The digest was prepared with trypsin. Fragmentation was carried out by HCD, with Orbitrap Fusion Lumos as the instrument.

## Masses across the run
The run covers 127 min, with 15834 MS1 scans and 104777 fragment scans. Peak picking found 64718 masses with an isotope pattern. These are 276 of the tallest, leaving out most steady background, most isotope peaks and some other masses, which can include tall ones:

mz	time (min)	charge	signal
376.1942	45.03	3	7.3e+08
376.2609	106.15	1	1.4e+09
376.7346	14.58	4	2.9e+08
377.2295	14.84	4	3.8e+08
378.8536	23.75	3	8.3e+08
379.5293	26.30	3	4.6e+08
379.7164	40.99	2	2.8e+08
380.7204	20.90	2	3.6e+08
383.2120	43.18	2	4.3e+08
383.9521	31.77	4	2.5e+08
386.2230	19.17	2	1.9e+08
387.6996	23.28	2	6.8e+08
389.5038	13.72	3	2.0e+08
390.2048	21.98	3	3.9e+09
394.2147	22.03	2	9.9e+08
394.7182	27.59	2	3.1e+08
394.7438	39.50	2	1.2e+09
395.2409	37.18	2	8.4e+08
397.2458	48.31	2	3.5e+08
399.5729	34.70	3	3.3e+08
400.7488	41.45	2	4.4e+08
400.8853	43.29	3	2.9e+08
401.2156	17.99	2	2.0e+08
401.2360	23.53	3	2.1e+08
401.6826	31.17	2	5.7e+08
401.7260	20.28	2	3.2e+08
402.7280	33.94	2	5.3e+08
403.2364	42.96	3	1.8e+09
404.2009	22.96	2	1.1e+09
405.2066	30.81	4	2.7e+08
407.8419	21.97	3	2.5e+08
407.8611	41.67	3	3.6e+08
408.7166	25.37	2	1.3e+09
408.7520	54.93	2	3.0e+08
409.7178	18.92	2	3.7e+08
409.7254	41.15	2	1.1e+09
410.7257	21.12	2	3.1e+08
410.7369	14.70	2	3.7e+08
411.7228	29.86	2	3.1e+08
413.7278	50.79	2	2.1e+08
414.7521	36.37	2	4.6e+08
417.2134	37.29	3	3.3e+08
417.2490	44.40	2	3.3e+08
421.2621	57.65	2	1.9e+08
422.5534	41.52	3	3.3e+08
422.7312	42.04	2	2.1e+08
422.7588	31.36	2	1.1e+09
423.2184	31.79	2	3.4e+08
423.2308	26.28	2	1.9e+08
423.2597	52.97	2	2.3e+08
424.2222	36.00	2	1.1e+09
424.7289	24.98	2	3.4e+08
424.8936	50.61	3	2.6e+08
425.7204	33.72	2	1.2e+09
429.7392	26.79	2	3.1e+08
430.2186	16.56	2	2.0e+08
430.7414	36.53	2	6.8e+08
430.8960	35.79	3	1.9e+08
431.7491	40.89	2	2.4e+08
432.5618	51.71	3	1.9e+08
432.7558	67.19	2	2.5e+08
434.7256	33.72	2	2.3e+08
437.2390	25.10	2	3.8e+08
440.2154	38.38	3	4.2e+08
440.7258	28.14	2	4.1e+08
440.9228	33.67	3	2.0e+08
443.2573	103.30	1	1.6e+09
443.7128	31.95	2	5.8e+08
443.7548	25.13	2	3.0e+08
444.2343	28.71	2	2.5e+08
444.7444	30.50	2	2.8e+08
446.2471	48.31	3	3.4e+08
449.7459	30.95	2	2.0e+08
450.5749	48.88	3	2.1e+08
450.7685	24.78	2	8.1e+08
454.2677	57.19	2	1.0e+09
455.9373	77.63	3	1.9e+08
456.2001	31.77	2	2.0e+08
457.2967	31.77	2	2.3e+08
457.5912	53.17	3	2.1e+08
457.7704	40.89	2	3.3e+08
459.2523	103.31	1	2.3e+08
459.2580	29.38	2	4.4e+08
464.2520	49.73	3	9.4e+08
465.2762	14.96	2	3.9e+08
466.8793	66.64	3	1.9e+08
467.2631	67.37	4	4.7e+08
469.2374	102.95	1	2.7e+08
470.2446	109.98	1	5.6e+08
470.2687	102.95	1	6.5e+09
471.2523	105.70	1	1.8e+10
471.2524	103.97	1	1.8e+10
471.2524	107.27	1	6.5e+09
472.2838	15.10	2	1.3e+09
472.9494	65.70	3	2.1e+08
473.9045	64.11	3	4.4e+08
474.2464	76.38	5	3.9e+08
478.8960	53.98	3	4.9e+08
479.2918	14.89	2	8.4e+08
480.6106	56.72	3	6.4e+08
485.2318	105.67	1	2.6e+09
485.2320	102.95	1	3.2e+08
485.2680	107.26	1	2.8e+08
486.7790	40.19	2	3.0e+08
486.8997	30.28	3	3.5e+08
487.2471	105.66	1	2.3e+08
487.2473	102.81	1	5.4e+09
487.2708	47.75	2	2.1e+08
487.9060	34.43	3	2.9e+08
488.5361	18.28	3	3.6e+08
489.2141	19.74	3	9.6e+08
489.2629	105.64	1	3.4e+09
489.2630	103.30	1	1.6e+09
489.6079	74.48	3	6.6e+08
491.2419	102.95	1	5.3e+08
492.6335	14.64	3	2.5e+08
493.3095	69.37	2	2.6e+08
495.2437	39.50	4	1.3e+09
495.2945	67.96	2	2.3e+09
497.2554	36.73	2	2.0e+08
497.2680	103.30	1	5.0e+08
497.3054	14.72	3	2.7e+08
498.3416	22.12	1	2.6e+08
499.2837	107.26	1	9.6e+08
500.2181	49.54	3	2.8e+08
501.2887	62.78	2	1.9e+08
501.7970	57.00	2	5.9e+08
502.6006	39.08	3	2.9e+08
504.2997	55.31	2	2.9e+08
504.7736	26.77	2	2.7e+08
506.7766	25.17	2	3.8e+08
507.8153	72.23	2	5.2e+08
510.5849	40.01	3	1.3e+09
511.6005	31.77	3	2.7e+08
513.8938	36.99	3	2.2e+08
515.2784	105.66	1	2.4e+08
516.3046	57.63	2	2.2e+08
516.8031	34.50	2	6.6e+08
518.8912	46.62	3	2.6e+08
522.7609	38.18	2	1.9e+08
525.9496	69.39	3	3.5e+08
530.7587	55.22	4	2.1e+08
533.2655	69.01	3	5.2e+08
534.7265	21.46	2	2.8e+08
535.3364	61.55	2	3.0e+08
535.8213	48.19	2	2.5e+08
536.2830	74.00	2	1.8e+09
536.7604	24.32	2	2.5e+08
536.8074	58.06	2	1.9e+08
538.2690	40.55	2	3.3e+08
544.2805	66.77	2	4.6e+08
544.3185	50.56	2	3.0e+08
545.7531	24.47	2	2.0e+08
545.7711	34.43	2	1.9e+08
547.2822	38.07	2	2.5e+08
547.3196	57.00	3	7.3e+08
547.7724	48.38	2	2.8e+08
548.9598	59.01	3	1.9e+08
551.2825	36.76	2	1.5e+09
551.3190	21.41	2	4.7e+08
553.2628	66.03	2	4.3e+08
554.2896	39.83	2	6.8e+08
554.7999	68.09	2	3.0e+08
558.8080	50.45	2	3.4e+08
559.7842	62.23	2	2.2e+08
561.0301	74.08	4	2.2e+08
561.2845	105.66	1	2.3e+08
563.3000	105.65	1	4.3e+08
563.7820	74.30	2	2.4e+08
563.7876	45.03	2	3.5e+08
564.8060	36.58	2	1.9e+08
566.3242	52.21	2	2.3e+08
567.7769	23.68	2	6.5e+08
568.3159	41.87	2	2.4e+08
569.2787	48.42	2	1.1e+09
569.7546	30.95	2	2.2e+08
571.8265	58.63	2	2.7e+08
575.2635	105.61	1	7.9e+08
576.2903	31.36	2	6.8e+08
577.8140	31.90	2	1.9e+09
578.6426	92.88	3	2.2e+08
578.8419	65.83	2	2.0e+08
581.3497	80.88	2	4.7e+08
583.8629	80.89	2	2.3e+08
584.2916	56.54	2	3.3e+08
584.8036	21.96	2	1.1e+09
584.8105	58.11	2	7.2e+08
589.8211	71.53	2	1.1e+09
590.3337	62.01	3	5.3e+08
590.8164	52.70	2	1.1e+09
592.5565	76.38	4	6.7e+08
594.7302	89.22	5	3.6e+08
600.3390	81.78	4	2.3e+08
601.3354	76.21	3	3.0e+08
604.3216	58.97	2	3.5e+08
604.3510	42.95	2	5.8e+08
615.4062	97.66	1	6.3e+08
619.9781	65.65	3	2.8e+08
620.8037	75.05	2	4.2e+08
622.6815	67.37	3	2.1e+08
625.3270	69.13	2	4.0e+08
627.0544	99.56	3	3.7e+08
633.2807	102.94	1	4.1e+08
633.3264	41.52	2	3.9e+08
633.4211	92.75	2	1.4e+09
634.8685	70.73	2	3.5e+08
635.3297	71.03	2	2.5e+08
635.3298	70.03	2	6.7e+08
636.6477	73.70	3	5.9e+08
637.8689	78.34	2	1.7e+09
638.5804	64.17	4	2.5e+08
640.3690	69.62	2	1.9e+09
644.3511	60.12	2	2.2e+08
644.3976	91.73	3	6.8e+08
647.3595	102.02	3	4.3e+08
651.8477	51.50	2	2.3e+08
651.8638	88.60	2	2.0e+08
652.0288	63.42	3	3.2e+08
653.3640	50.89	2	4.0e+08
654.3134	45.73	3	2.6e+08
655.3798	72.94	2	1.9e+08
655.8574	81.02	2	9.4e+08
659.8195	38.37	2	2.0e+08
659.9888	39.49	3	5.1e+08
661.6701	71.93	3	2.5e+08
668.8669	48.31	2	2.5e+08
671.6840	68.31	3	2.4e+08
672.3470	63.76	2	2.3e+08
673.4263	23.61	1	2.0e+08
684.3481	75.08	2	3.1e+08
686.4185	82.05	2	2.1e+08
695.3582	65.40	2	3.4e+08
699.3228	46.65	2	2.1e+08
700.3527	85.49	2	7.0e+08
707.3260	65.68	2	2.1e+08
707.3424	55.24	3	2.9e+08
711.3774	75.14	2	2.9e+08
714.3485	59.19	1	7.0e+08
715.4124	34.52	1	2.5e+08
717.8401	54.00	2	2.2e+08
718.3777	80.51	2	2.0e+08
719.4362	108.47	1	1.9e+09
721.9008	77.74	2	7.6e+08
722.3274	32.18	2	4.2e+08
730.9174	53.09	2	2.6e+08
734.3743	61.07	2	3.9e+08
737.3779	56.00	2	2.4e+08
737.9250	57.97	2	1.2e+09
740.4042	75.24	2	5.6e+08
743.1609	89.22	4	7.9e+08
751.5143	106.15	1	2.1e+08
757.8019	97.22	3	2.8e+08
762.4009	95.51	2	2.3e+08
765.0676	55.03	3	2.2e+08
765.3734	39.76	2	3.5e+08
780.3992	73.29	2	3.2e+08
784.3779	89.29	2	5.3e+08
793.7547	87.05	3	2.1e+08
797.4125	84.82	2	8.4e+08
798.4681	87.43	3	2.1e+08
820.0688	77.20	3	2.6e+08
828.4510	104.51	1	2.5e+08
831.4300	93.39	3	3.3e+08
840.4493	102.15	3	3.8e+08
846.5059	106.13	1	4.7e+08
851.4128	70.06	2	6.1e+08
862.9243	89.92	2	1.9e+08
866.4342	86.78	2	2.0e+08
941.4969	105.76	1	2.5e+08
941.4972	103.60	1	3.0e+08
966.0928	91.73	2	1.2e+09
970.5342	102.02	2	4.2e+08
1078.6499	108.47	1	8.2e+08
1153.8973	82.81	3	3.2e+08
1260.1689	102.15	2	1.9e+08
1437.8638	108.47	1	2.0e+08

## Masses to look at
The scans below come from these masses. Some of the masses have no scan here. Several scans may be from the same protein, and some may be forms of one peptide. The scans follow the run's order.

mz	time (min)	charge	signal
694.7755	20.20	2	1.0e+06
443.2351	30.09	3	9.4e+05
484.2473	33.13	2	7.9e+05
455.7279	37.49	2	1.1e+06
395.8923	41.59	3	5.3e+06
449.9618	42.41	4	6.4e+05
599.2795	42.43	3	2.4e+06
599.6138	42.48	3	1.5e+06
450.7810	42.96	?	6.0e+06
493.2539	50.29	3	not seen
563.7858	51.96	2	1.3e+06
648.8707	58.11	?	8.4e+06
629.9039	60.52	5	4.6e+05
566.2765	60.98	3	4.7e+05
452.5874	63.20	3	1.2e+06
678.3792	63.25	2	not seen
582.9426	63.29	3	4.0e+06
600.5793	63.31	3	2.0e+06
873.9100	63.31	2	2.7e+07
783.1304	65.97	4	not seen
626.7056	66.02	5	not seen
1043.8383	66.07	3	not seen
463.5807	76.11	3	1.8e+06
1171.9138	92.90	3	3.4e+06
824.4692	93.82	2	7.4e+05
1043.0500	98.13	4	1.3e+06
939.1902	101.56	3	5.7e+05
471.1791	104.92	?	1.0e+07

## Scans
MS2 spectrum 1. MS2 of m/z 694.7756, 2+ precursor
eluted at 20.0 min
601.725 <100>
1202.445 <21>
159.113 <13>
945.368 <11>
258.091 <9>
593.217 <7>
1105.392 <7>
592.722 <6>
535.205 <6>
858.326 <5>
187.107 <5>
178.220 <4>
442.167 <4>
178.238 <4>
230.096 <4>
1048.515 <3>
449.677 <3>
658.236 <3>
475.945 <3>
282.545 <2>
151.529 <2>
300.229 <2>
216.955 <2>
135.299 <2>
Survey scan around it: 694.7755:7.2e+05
Peak annotations:
y11²⁺	601.725
y11	1202.445
a2	159.113
y9	945.368
int PC(+57.02)	258.091
y11-NH3²⁺	593.217
y10	1105.392
y11-H2O²⁺	592.722
y8	858.326
b2	187.107
y4	442.167
int PC(+57.02)-CO	230.096
y6	658.236
Best match: SVPC(+57.02)SAESEHGND
Estimated confidence: 99%

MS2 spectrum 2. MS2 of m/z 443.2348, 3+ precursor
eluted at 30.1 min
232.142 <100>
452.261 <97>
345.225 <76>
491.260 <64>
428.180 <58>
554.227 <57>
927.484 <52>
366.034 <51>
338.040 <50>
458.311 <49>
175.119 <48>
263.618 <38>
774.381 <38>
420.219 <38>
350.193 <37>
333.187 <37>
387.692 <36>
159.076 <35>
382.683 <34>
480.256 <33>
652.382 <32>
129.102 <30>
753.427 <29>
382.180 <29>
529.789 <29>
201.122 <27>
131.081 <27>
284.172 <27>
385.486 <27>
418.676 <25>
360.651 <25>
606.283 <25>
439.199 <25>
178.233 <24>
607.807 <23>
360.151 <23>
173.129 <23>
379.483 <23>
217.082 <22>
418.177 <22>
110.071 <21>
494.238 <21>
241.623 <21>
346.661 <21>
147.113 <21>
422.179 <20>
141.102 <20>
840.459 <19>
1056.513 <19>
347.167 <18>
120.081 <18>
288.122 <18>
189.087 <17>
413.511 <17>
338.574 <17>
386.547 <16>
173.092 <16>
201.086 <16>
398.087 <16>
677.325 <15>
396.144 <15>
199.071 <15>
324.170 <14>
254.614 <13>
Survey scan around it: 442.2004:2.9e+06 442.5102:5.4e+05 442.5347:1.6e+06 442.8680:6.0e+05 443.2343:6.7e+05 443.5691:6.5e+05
Peak annotations:
y4	452.261
y9	927.484
y6	652.382
y1-H2O	129.102
y7	753.427
b2	201.122
y2	284.172
y12²⁺	607.807
a2	173.129
immonium H	110.071
y1	147.113
y8	840.459
Best match: ISAESSTSLPAHK
Estimated confidence: 99%

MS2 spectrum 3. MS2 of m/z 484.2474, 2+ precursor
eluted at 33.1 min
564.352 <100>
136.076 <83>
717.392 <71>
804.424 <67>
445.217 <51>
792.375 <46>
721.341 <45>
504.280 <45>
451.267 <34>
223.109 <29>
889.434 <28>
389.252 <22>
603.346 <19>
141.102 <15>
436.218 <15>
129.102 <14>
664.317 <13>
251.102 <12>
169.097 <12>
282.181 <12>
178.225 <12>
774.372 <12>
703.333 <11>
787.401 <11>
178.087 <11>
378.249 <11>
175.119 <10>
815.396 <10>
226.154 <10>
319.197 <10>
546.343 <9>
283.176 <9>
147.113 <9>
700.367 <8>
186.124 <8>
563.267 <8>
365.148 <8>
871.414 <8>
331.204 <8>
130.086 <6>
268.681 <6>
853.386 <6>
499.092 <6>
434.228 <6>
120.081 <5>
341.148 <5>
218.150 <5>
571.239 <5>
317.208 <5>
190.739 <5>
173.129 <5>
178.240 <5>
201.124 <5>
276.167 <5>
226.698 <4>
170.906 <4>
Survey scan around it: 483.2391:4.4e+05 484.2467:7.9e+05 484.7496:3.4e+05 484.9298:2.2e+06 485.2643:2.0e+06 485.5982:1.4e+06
Peak annotations:
immonium Y	136.076
y6	717.392
y7	804.424
y4	504.280
a2	223.109
y3	389.252
y5	603.346
b2	251.102
y7-NH3	787.401
y1	175.119
y6-NH3	700.367
b3	365.148
y2	276.167
Best match: YSNVDITR
Estimated confidence: 99%

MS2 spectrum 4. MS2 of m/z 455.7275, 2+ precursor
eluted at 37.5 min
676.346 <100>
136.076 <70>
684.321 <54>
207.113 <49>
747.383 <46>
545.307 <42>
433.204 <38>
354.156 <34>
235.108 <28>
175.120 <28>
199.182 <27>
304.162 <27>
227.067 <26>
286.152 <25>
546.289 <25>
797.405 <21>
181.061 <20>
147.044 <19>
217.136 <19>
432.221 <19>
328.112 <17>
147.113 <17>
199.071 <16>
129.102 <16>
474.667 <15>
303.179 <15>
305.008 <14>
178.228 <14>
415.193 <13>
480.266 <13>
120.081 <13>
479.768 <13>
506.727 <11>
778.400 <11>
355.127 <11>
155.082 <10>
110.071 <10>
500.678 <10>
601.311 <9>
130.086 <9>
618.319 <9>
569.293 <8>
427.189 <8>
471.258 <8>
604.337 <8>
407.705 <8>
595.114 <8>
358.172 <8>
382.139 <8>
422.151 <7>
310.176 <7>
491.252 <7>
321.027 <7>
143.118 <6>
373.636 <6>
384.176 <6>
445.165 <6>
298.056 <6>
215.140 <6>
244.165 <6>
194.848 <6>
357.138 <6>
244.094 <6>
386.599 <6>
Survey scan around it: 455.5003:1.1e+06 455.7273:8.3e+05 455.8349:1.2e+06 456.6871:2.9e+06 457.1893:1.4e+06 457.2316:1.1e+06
Peak annotations:
y5	676.346
immonium Y	136.076
a2	207.113
y6	747.383
y4	545.307
b2	235.108
y1	175.120
y2-NH3	286.152
y3	432.221
y2	303.179
y3-NH3	415.193
Best match: YAMLEQR
Estimated confidence: 99%

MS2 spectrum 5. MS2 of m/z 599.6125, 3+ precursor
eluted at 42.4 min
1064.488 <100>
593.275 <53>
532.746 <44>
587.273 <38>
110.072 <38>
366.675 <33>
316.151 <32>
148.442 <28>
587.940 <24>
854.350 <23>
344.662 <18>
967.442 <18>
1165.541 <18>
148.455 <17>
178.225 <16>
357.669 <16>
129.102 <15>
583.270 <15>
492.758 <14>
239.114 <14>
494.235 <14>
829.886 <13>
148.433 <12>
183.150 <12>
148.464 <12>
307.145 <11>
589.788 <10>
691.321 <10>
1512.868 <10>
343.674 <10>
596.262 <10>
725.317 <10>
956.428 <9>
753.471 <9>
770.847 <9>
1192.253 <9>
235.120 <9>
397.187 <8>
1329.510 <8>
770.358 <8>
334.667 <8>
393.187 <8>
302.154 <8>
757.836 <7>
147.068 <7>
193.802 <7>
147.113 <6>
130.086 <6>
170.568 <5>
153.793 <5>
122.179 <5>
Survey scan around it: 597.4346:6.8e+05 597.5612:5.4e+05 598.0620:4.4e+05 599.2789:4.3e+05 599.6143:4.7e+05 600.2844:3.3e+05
Peak annotations:
y8	1064.488
parent-H2O³⁺	593.275
y8²⁺	532.746
immonium H	110.072
b7²⁺	366.675
b6²⁺	316.151
y6	854.350
y7	967.442
y9	1165.541
b7-H2O²⁺	357.669
y9²⁺	583.270
b2	239.114
b5	494.235
y14²⁺	829.886
b6-H2O²⁺	307.145
y11-H2O²⁺	691.321
y4	596.262
y13-NH3²⁺	770.847
int PH	235.120
b4	397.187
y13-H2O²⁺	770.358
int SAPH	393.187
Best match: HTSAPHTPLEENFC(+57.02)R via the M+1 peak
Estimated confidence: 99%

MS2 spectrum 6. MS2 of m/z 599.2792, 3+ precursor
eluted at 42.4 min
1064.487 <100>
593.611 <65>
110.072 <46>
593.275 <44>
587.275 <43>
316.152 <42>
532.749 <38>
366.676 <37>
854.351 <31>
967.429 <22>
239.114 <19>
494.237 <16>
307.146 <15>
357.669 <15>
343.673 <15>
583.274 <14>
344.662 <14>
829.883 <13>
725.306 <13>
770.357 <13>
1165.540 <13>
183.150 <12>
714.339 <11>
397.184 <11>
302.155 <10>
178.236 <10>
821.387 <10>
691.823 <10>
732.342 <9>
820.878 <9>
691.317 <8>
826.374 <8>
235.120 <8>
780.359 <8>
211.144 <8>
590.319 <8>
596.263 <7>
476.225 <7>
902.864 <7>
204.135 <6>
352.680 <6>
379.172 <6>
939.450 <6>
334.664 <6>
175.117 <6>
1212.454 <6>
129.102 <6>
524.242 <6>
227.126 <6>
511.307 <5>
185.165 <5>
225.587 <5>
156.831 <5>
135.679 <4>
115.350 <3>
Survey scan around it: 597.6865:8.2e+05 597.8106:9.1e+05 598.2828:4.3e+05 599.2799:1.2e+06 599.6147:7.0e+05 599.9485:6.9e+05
Peak annotations:
y8	1064.487
parent-NH3³⁺	593.611
immonium H	110.072
parent-H2O³⁺	593.275
b6²⁺	316.152
y8²⁺	532.749
b7²⁺	366.676
y6	854.351
y7	967.429
b2	239.114
b5	494.237
b6-H2O²⁺	307.146
b7-H2O²⁺	357.669
y9²⁺	583.274
y14²⁺	829.883
y5	725.306
y13-H2O²⁺	770.357
y9	1165.540
int PL-CO	183.150
b7-H2O	714.339
b4	397.184
y14-H2O²⁺ M+1	821.387
y11-NH3²⁺	691.823
b7	732.342
y14-H2O²⁺	820.878
y11-H2O²⁺	691.317
int PH	235.120
int PL	211.144
y4	596.263
b5-H2O	476.225
b4-H2O	379.172
y1	175.117
y8-NH3²⁺	524.242
Best match: HTSAPHTPLEENFC(+57.02)R
Estimated confidence: 99%

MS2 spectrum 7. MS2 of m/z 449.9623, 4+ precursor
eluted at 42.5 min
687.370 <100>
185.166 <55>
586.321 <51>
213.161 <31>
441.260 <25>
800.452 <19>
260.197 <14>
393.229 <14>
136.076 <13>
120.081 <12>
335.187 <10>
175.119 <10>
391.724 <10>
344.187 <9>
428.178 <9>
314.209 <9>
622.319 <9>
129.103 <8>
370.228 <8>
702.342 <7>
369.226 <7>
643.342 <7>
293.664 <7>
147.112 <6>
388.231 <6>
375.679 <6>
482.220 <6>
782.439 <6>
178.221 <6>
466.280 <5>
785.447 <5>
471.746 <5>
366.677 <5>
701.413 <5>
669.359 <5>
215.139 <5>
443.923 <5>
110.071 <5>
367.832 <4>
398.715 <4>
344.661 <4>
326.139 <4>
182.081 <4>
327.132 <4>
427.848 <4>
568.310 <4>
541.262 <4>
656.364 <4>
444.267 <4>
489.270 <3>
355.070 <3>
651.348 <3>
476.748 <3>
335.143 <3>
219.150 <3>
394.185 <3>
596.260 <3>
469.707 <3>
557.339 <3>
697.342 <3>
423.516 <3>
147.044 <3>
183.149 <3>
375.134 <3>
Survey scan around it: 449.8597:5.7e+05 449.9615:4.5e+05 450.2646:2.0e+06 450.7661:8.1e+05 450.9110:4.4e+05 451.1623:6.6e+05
Peak annotations:
immonium F	120.081
y1	175.119
y3	482.220
b9²⁺	471.746
b7²⁺	366.677
immonium H	110.071
y4	596.260
Best match: HTSAPHTPLEENFC(+57.02)R via the M+1 peak
Estimated confidence: 40%

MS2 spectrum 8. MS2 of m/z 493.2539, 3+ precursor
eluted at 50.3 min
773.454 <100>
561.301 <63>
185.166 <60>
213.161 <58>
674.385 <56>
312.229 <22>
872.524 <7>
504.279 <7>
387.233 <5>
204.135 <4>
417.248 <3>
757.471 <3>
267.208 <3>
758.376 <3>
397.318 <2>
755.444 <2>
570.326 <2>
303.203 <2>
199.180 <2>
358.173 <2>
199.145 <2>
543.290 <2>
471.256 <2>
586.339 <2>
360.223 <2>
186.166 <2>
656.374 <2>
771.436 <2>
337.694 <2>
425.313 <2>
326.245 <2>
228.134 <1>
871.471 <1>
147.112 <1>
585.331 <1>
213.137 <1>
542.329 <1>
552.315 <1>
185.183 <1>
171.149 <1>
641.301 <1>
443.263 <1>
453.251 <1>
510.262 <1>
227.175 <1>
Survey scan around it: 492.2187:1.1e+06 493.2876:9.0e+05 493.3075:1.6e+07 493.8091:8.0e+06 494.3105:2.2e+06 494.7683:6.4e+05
Peak annotations:
y9	773.454
y7	561.301
int LV-CO	185.166
int LV	213.161
y8	674.385
y6	504.279
y9²⁺	387.233
y2	204.135
y9-H2O	755.444
y7-H2O	543.290
int LV-CO M+1	186.166
y8-H2O	656.374
y8²⁺	337.694
int LVL	326.245
y1	147.112
Best match: TSC(+57.02)GNALVLGVGGSGK via the M+1 peak
Estimated confidence: 25%
Not ruled out: TSC(+57.02)GNALLVGVGGSGK via the M+1 peak, probability 20%
Two adjacent residues could be the other way round.

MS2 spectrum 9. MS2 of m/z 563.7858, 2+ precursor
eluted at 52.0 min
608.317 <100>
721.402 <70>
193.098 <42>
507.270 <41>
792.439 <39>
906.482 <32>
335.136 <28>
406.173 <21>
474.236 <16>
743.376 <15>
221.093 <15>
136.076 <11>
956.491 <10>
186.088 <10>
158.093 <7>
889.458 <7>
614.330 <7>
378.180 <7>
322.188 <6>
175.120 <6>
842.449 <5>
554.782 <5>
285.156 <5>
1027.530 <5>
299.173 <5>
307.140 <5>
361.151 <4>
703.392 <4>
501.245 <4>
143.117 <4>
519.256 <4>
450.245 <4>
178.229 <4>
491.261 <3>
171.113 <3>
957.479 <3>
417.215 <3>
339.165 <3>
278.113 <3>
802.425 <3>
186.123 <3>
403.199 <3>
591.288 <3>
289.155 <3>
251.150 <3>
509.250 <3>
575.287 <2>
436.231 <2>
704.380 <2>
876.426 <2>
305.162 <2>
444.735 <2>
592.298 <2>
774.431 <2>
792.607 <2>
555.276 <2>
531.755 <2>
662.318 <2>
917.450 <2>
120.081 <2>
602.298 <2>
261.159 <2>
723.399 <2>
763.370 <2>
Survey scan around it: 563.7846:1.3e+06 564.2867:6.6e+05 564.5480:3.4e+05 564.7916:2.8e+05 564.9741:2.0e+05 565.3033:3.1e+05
Peak annotations:
y5	608.317
y6	721.402
a2	193.098
y4	507.270
y7	792.439
y8	906.482
b3	335.136
b4	406.173
b2	221.093
immonium Y	136.076
int NA	186.088
y1-NH3	158.093
y8-NH3	889.458
a4	378.180
y2	322.188
y1	175.120
parent-H2O²⁺	554.782
int NAL	299.173
a3	307.140
y6-H2O	703.392
b5-H2O	501.245
b5	519.256
y3	450.245
a5	491.261
int YN	278.113
y5-NH3	591.288
y6-NH3	704.380
y2-NH3	305.162
y8-H2O²⁺	444.735
y7-H2O	774.431
parent-NH3²⁺	555.276
immonium F	120.081
b6-H2O	602.298
Best match: GYNALTGQFR
Estimated confidence: 99%
Probably co-isolated: VANVELYYR, 2+, precursor 563.80. Ions: b2 171.113, b3 285.156, y4 614.330, y5 743.376, y6 842.449, y7 956.491, y8 1027.530

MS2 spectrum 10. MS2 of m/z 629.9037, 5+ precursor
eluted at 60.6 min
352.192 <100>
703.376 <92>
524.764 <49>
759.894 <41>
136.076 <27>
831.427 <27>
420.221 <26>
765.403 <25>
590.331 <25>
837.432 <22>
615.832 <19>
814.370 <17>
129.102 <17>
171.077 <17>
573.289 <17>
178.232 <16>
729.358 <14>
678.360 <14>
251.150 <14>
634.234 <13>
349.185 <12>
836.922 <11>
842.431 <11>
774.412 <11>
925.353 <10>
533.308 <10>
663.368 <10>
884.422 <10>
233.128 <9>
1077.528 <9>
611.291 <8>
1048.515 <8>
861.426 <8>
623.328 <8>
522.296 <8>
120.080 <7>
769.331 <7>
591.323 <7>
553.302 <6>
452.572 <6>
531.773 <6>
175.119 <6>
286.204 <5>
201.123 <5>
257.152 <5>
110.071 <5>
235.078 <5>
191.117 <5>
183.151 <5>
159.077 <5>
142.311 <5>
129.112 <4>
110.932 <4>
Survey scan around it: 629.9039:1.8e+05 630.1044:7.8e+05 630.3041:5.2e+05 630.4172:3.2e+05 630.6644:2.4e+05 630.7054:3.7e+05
Peak annotations:
y7²⁺	352.192
y7	703.376
b8²⁺	524.764
b12²⁺	759.894
immonium Y	136.076
y9	831.427
y4	420.221
y6	590.331
y16²⁺	814.370
int P(+15.99)G	171.077
b9²⁺	573.289
b11²⁺	678.360
b2	251.150
int PGMSM(+15.99)N	634.234
y3	349.185
b14²⁺	836.922
y8	774.412
y5	533.308
b8	1048.515
immonium F	120.080
b11³⁺	452.572
y1	175.119
immonium H	110.071
int AS	159.077
Best match: IHKPHFC(+57.02)QPLPYPGMSM(+15.99)NYGAP(+15.99)GLASSR
Estimated confidence: 60%
Not ruled out: IHKPHFC(+57.02)QPLPYPGM(+15.99)SMNYGAP(+15.99)GLASSR, probability 35%
Localization is not certain.

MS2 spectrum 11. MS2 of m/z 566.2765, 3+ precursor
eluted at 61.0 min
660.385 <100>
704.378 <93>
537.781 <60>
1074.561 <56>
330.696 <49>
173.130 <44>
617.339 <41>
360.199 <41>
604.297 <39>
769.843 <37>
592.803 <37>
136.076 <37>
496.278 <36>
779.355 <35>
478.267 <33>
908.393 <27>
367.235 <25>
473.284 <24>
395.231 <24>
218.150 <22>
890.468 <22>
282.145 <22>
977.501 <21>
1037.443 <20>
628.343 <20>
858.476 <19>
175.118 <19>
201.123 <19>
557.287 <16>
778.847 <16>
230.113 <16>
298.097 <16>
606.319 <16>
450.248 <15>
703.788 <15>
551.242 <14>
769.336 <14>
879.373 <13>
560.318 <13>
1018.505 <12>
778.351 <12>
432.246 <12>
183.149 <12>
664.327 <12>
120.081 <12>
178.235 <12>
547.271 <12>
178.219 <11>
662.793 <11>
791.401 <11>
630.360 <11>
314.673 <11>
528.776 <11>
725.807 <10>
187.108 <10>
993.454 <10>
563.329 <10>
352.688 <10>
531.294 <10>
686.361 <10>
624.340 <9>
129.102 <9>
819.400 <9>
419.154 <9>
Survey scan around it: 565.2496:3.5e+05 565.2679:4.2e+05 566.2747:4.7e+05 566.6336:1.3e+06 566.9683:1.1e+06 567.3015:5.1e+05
Peak annotations:
y5	660.385
y5²⁺	330.696
b7	779.355
b8	908.393
int PVGI	367.235
b9	1037.443
y1	175.118
b2	298.097
y3	450.248
b5	551.242
b6	664.327
immonium F	120.081
y4	563.329
Best match: C(+57.02)HPVGIDEEPLQFR
Estimated confidence: 99%

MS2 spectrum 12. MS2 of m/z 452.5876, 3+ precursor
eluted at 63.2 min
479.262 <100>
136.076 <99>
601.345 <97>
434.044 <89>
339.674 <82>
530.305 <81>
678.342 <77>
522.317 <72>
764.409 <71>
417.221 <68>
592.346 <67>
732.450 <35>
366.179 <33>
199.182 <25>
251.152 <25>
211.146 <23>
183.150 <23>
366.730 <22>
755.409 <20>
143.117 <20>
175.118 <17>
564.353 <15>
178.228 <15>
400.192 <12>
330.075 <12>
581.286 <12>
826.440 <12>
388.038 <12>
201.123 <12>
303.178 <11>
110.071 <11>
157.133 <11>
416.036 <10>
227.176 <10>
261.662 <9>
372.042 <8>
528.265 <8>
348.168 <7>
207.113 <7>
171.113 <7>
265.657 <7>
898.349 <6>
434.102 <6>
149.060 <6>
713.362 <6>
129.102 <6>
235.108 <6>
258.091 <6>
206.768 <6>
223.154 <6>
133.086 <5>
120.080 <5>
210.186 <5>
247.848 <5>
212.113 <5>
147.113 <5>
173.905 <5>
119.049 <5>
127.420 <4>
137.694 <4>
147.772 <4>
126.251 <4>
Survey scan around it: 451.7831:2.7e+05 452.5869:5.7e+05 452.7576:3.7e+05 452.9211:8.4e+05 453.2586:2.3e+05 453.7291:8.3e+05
Peak annotations:
b4	479.262
immonium Y	136.076
y5	601.345
y4	530.305
y6	764.409
y3	417.221
b5	592.346
b3	366.179
int II-CO	199.182
b2	251.152
b6	755.409
y1	175.118
a5	564.353
y3-NH3	400.192
b7	826.440
y2	303.178
immonium H	110.071
int II	227.176
b3-H2O	348.168
int YA-CO	207.113
y4²⁺	265.657
int YA	235.108
a2	223.154
Best match: HLDIIYAINQR
Estimated confidence: 99%

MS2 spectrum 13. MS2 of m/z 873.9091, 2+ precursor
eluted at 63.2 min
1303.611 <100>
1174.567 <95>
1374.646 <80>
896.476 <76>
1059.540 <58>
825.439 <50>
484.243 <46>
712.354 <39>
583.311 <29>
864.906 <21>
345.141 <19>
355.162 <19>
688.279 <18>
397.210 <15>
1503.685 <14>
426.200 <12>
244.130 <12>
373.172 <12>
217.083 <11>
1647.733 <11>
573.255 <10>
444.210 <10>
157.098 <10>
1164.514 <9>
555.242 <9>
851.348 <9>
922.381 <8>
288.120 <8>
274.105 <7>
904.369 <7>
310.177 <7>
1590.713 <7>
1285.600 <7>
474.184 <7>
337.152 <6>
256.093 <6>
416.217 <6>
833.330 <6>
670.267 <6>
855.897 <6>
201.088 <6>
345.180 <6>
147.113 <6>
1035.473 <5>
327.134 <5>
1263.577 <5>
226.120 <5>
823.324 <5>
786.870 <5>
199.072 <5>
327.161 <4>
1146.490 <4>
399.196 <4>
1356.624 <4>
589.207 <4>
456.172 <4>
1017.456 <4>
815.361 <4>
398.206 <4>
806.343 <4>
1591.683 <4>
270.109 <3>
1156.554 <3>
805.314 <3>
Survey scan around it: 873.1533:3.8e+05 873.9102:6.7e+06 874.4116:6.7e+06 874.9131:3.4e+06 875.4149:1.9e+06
Peak annotations:
y11	1303.611
y10	1174.567
y12	1374.646
y8	896.476
y9	1059.540
y7	825.439
y4	484.243
y6	712.354
y5	583.311
parent-H2O²⁺	864.906
int GSEA	345.141
b4-H2O	355.162
b7	688.279
y3	397.210
y13	1503.685
b5-H2O	426.200
b3	244.130
b4	373.172
int SE	217.083
y15	1647.733
b6	573.255
b5	444.210
b2	157.098
b11	1164.514
b6-H2O	555.242
b8	851.348
b9	922.381
int SEA	288.120
int GSE	274.105
b9-H2O	904.369
y2	310.177
y14	1590.713
y11-H2O	1285.600
int GSE-H2O	256.093
a5	416.217
b8-H2O	833.330
b7-H2O	670.267
int EA	201.088
a4	345.180
y1	147.113
b10	1035.473
b12	1263.577
b3-H2O	226.120
int SE-H2O	199.072
b11-H2O	1146.490
b10-H2O	1017.456
int SEA-H2O	270.109
y10-H2O	1156.554
Best match: VGSEAEDYALEVSSYK
Estimated confidence: 99%

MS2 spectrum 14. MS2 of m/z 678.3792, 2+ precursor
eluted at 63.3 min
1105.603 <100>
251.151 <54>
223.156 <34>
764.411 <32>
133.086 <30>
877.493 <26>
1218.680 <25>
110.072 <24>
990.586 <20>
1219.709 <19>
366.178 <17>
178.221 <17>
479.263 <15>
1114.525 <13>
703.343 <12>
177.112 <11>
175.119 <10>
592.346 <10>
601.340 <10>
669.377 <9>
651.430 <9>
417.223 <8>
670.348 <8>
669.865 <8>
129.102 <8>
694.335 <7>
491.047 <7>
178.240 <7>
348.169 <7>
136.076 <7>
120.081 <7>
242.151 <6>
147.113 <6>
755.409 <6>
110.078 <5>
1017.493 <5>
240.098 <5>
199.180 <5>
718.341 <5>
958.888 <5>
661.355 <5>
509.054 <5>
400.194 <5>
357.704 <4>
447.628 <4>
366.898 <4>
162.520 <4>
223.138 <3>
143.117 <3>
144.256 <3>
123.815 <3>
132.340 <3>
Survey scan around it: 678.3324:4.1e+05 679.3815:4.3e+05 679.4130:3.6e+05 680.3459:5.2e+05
The same neutral mass as scan 12, in a different charge state and at about the same time. Recurring here: scan 12's b3, b4, b5, b6, y1, y3, y5 and y6.
Peak annotations:
y9	1105.603
b2	251.151
a2	223.156
y6	764.411
y7	877.493
y10	1218.680
immonium H	110.072
y8	990.586
b3	366.178
b4	479.263
y1	175.119
b5	592.346
y5	601.340
parent-H2O²⁺	669.377
y3	417.223
parent-NH3²⁺	669.865
b3-H2O	348.169
immonium Y	136.076
b6	755.409
y3-NH3	400.194
Best match: HLDIIYAINQR
Estimated confidence: 99%

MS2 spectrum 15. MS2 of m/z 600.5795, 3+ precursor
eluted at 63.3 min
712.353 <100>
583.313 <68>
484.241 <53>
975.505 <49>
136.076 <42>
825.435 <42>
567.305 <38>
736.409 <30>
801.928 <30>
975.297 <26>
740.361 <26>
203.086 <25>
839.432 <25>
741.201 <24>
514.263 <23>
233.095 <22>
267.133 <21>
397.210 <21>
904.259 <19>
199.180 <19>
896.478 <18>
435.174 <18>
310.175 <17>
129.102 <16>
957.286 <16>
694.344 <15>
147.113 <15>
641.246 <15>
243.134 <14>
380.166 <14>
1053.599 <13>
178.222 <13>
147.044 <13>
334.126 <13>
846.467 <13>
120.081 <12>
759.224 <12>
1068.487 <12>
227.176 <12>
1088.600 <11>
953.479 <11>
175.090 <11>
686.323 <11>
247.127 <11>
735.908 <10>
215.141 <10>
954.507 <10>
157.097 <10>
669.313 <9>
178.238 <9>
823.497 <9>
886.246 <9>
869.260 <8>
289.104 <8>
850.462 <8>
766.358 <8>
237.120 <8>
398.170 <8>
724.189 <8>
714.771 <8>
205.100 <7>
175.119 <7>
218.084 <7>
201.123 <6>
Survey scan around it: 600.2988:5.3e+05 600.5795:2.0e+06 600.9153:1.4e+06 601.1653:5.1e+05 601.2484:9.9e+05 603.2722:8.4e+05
Relative to scan 13, this peptide measures about 52.91 Da heavier. The peaks in common include that scan's y1, y2, y3, y4, y5, y6, y7 and y8. Moved by the same mass: scan 13's b7 to 741.201, b8 to 904.259, b9 to 975.297.
Peak annotations:
y6	712.353
y5	583.313
y4	484.241
immonium Y	136.076
y7	825.435
b9	975.297
b7	741.201
y3	397.210
b8	904.259
y8	896.478
y2	310.175
a2	129.102
b9-H2O	957.286
y6-H2O	694.344
y1	147.113
int LE	243.134
int LE-CO	215.141
b2	157.097
b8-H2O	886.246
Best match: VGSEAEDYALEVSSYK and an iron(III) ion in place of three protons (+52.911 Da), position not fixed by the fragments
Estimated confidence: 90%

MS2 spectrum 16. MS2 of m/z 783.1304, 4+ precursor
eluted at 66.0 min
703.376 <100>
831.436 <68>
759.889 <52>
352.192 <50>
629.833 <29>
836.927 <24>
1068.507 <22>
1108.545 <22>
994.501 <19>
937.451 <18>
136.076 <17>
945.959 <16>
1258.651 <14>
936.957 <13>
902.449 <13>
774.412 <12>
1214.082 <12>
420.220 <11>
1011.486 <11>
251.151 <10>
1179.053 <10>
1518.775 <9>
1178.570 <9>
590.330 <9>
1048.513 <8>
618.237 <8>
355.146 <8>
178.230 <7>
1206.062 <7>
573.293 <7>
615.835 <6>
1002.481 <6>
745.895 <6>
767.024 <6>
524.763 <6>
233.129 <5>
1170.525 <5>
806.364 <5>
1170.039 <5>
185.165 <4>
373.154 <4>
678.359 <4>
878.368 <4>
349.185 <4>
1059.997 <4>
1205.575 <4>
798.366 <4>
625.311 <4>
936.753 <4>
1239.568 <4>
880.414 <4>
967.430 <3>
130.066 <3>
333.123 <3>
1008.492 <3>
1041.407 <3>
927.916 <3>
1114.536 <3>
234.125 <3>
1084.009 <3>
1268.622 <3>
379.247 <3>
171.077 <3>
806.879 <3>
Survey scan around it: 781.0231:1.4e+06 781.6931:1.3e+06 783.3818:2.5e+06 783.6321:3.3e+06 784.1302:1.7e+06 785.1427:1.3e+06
Peak annotations:
y7	703.376
y9	831.436
b12²⁺	759.889
y7²⁺	352.192
b10²⁺	629.833
b14²⁺	836.927
b18²⁺	1068.507
y11	1108.545
y10	994.501
b16-NH3²⁺	937.451
immonium Y	136.076
b16²⁺	945.959
b10	1258.651
b16-H2O²⁺	936.957
b15²⁺	902.449
y8	774.412
y4	420.220
b17²⁺	1011.486
b2	251.151
b12	1518.775
y6	590.330
b8	1048.513
int PGMSMN	618.237
b9²⁺	573.293
b17-H2O²⁺	1002.481
b19³⁺	767.024
b8²⁺	524.763
y16²⁺	806.364
b20-NH3²⁺	1170.039
int PGMS	373.154
b11²⁺	678.359
y3	349.185
b18-NH3²⁺	1059.997
int SMN	333.123
y18-NH3²⁺	927.916
b3	379.247
int P(+15.99)G	171.077
Best match: IHKPHFC(+57.02)QPLPYPGMSMNYGAP(+15.99)GLASSR
Estimated confidence: 99%

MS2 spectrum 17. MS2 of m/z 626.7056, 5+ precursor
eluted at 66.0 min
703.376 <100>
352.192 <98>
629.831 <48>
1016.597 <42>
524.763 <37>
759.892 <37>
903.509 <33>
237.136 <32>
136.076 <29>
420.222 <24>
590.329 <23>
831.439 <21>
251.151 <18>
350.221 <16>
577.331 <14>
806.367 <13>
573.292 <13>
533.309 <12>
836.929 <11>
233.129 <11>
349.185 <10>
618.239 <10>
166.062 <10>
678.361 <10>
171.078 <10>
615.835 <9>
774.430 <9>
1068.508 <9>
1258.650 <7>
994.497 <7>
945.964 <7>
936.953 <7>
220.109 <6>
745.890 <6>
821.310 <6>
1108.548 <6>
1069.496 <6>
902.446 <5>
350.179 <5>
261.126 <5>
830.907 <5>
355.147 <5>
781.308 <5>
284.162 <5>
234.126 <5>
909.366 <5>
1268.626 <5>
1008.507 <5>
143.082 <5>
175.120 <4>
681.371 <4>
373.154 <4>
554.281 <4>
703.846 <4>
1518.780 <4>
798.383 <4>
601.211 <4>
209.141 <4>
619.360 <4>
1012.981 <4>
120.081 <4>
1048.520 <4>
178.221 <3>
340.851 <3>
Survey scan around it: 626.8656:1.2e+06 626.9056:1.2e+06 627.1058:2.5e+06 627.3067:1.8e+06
The same neutral mass as scan 16, in a different charge state and at about the same time. Recurring here: that scan's y4, y6, y7, y7²⁺, y9, y10, y11 and y16²⁺.
Peak annotations:
y7	703.376
y7²⁺	352.192
b10²⁺	629.831
b8²⁺	524.763
b12²⁺	759.892
immonium Y	136.076
y4	420.222
y6	590.329
y9	831.439
b2	251.151
y16²⁺	806.367
b9²⁺	573.292
y5	533.309
b14²⁺	836.929
int PY-CO	233.129
y3	349.185
int PGMSMN	618.239
b11²⁺	678.361
int P(+15.99)G	171.078
b18²⁺	1068.508
b10	1258.650
y10	994.497
b16²⁺	945.964
b16-H2O²⁺	936.953
y11	1108.548
b15²⁺	902.446
b8³⁺	350.179
int PY	261.126
int P(+15.99)GL	284.162
int P(+15.99)G-CO	143.082
y1	175.120
int PGMS	373.154
b12	1518.780
immonium F	120.081
b8	1048.520
Best match: IHKPHFC(+57.02)QPLPYPGMSMNYGAP(+15.99)GLASSR
Estimated confidence: 99%
Probably co-isolated: VHIGQVIMSIR, 2+, precursor 626.87. Ions: b2 237.136, b3 350.221, y5 619.360, y8 903.509, y9 1016.597

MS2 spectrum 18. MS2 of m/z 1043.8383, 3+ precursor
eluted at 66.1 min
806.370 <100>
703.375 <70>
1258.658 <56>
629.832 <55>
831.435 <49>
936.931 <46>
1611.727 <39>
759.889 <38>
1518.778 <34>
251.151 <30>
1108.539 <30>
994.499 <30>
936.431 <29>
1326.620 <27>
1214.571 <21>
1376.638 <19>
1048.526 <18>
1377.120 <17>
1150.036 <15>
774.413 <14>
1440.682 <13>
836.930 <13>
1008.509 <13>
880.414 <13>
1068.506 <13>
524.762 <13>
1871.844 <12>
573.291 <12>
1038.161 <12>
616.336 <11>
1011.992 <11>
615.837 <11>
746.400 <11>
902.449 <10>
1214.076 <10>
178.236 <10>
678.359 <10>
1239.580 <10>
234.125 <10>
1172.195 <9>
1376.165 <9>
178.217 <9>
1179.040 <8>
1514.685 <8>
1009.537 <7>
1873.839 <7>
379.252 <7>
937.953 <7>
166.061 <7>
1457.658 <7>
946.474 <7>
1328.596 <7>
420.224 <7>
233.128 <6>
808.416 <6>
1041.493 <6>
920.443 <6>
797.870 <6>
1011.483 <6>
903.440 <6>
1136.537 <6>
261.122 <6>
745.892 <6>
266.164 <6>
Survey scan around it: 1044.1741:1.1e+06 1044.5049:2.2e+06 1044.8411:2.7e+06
Same neutral mass as scan 16, at another charge and at about the same time. Shared peaks include that scan's b18²⁺, y4, y7, y8, y9, y10, y11 and y16²⁺.
Peak annotations:
y16²⁺	806.370
y7	703.375
b10	1258.658
b10²⁺	629.832
y9	831.435
y18²⁺ M+1	936.931
y16	1611.727
b12²⁺	759.889
b12	1518.778
b2	251.151
y11	1108.539
y10	994.499
y18²⁺	936.431
y13	1326.620
b21²⁺ M+1	1214.571
b8	1048.526
b19²⁺	1150.036
y8	774.413
b14²⁺	836.930
b18²⁺	1068.506
b8²⁺	524.762
y18	1871.844
b9²⁺	573.291
parent-NH3³⁺	1038.161
b17²⁺ M+1	1011.992
b15²⁺	902.449
b21²⁺	1214.076
b11²⁺	678.359
y12	1239.580
y15	1514.685
b3	379.252
y14	1457.658
y4	420.224
int PY-CO	233.128
b13²⁺	808.416
y20²⁺	1041.493
b17²⁺	1011.483
b7-NH3	903.440
int PY	261.122
int HK	266.164
Best match: IHKPHFC(+57.02)QPLPYPGMSMNYGAP(+15.99)GLASSR
Estimated confidence: 99%

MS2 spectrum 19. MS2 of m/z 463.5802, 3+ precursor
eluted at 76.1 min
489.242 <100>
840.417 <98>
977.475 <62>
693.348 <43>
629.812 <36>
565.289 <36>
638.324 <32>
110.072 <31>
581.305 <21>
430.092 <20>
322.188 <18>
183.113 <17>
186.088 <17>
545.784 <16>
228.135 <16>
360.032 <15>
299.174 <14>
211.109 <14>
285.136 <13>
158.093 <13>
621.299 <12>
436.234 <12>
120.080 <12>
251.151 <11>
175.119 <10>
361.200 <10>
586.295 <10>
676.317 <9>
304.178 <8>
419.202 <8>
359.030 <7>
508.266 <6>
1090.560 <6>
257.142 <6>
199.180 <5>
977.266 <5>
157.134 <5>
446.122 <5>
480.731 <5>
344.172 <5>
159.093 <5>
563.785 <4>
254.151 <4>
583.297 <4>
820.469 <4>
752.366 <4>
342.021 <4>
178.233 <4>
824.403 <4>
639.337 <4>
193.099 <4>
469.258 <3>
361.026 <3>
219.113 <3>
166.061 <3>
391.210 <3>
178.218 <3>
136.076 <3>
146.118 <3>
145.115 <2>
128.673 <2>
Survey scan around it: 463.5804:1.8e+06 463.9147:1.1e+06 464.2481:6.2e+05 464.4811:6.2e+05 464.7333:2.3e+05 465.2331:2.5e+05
Peak annotations:
y7²⁺	489.242
y6	840.417
y7	977.475
y5	693.348
y10-NH3²⁺	629.812
y4	565.289
y10²⁺	638.324
immonium H	110.072
y9²⁺	581.305
int AIH	322.188
int NA	186.088
y8²⁺	545.784
b2	228.135
b3	299.174
b2-NH3	211.109
int HF	285.136
y1-NH3	158.093
int NAIH	436.234
immonium F	120.080
int IH	251.151
y1	175.119
y2	361.200
y5-NH3	676.317
y3	508.266
y8	1090.560
int HF-CO	257.142
y7-NH3²⁺	480.731
y2-NH3	344.172
immonium W	159.093
int AIHF	469.258
Best match: LNAIHFQGFWR
Estimated confidence: 99%

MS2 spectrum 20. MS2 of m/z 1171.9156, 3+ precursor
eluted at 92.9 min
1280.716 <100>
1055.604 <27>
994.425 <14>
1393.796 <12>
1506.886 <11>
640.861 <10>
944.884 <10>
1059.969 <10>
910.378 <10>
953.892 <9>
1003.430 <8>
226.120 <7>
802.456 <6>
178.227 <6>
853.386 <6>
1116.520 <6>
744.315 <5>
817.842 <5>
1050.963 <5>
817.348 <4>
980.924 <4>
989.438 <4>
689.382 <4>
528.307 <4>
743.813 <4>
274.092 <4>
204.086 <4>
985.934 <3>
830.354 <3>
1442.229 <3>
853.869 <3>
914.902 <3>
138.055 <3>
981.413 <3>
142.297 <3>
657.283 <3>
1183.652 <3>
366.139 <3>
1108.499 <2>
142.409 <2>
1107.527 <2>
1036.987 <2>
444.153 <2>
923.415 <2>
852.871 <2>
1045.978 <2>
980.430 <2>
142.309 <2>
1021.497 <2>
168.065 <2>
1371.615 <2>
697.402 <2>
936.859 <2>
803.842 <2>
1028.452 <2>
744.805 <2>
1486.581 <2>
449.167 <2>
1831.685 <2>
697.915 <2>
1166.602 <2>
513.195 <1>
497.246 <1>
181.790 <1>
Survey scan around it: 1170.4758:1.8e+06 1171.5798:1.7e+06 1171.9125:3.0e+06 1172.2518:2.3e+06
Peak annotations:
y12	1280.716
y10	1055.604
b19-H2O²⁺	994.425
y13	1393.796
y14	1506.886
y12²⁺	640.861
b18-H2O²⁺	944.884
b20²⁺	1059.969
b17²⁺	910.378
b18²⁺	953.892
b19²⁺	1003.430
int PQ	226.120
y7	802.456
b8	853.386
b21²⁺	1116.520
b14²⁺ M+1	744.315
b15²⁺ M+1	817.842
b20-H2O²⁺	1050.963
b15²⁺	817.348
y6	689.382
y10²⁺	528.307
b14²⁺	743.813
b6	657.283
y11	1183.652
b4	444.153
b16²⁺	852.871
y13²⁺	697.402
b14	1486.581
int DADF	449.167
int PDAGR	497.246
Best match: C(+57.02)PDAGRPVC(+57.02)TADADFADSVLLPQPGVLGGWTLR via the M+2 peak
Estimated confidence: 90%

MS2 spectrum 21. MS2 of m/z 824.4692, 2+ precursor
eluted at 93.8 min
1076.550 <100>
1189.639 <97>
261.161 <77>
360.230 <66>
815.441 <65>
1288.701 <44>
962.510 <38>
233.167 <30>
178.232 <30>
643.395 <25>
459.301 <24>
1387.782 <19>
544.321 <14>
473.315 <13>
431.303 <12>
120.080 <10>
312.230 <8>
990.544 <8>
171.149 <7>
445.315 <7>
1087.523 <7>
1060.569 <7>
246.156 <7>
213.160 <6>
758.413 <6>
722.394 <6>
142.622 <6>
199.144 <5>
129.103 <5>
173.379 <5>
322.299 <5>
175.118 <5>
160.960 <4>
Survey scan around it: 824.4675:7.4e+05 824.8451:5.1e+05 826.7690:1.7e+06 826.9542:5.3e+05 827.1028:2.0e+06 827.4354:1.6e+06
Peak annotations:
y10	1076.550
y11	1189.639
b2	261.161
b3	360.230
y8	815.441
y12	1288.701
y9	962.510
a2	233.167
y6	643.395
b4	459.301
y13	1387.782
y5	544.321
a4	431.303
immonium F	120.080
int LVV	312.230
int VV-CO	171.149
y2	246.156
int LV	213.160
y7	758.413
int VV	199.144
y1	175.118
Best match: FLVVLNFGDVGQLAR
Estimated confidence: 99%

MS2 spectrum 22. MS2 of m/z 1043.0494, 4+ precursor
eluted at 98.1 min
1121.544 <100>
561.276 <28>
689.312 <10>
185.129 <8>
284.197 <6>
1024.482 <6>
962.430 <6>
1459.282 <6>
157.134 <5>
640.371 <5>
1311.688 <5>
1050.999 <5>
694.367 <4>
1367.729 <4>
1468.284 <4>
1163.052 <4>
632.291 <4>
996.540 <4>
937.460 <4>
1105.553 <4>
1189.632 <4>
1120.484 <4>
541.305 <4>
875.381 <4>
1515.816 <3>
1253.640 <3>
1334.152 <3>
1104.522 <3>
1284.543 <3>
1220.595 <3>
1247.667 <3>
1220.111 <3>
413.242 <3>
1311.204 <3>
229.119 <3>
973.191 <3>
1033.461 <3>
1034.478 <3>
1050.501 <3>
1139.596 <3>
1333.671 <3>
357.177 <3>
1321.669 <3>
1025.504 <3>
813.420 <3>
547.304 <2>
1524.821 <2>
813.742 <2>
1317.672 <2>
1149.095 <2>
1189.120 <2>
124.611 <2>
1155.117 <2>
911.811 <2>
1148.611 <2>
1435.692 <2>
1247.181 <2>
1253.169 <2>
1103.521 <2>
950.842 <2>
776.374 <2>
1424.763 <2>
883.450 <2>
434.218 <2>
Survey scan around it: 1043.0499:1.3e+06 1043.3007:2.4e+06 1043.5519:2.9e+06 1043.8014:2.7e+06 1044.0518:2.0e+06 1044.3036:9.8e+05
Peak annotations:
y9	1121.544
y9²⁺	561.276
b2	185.129
b3	284.197
y8	1024.482
b26-H2O²⁺	1459.282
a2	157.134
b6	640.371
y5	694.367
b24²⁺	1367.729
b26²⁺	1468.284
b9	996.540
y7	937.460
b5	541.305
b27-H2O²⁺	1515.816
y9-NH3	1104.522
b4	413.242
b23²⁺	1311.204
int VE	229.119
int VEQ	357.177
y11	1321.669
y4	547.304
b27²⁺	1524.821
y12	1435.692
b22²⁺	1247.181
y9-H2O	1103.521
b25²⁺	1424.763
b8	883.450
y3	434.218
Best match: ALVEQVDQLLTDYEIKDGHVILQLNSIPSNEFLC(+57.02)VR
Estimated confidence: 99%

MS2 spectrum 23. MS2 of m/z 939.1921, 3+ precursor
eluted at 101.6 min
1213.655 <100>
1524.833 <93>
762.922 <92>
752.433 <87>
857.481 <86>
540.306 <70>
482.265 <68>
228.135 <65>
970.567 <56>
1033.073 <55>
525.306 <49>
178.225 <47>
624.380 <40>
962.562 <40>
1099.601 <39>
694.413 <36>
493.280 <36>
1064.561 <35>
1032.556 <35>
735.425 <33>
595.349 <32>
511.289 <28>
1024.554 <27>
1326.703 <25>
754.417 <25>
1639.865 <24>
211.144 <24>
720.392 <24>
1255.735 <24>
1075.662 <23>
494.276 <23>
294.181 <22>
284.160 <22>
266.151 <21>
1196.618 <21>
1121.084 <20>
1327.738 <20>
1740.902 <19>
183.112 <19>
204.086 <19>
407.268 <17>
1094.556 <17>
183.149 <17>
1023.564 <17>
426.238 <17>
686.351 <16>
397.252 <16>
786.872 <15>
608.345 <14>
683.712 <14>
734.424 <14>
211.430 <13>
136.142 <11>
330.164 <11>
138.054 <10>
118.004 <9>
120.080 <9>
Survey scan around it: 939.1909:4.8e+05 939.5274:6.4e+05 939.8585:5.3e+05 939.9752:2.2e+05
Peak annotations:
y10	1213.655
y13	1524.833
y13²⁺	762.922
b7	752.433
y7	857.481
int PILTD	540.306
y4	482.265
b2	228.135
y8	970.567
int PSVLQ	525.306
b6	624.380
b9	962.562
y9	1099.601
y6	694.413
b5-H2O	493.280
y18²⁺	1032.556
y5	595.349
b5	511.289
y13-NH3²⁺	754.417
y14	1639.865
int PI	211.144
b10	1075.662
y2	294.181
int PSV	284.160
int PSV-H2O	266.151
y10-NH3	1196.618
y15	1740.902
int PI-CO	183.149
y18-H2O²⁺	1023.564
int PTLN	426.238
b7-H2O	734.424
immonium F	120.080
Best match: LNPSVLQPILTDPTLNELYVISTFK
Estimated confidence: 99%

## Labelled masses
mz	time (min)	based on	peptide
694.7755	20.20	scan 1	SVPC(+57.02)SAESEHGND
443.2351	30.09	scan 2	ISAESSTSLPAHK
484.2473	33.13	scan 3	YSNVDITR
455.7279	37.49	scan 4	YAMLEQR
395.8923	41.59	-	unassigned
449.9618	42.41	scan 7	HTSAPHTPLEENFC(+57.02)R via the M+1 peak (only a guess)
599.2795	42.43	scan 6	HTSAPHTPLEENFC(+57.02)R
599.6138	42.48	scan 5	HTSAPHTPLEENFC(+57.02)R via the M+1 peak
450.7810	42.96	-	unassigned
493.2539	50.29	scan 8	TSC(+57.02)GNALVLGVGGSGK via the M+1 peak (only a guess)
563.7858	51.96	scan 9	GYNALTGQFR
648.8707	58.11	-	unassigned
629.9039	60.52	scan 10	IHKPHFC(+57.02)QPLPYPGMSM(+15.99)NYGAP(+15.99)GLASSR (site uncertain)
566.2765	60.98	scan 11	C(+57.02)HPVGIDEEPLQFR
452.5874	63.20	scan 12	HLDIIYAINQR
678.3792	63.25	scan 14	HLDIIYAINQR
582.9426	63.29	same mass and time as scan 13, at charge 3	VGSEAEDYALEVSSYK
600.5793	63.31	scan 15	VGSEAEDYALEVSSYK with an iron(III) ion in place of three protons (+52.911 Da) (unlocalised)
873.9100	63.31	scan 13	VGSEAEDYALEVSSYK
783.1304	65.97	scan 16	IHKPHFC(+57.02)QPLPYPGMSMNYGAP(+15.99)GLASSR
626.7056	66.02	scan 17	IHKPHFC(+57.02)QPLPYPGMSMNYGAP(+15.99)GLASSR
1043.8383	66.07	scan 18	IHKPHFC(+57.02)QPLPYPGMSMNYGAP(+15.99)GLASSR
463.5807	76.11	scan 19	LNAIHFQGFWR
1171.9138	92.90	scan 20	C(+57.02)PDAGRPVC(+57.02)TADADFADSVLLPQPGVLGGWTLR via the M+2 peak
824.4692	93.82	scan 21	FLVVLNFGDVGQLAR
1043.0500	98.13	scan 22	ALVEQVDQLLTDYEIKDGHVILQLNSIPSNEFLC(+57.02)VR
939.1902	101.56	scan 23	LNPSVLQPILTDPTLNELYVISTFK
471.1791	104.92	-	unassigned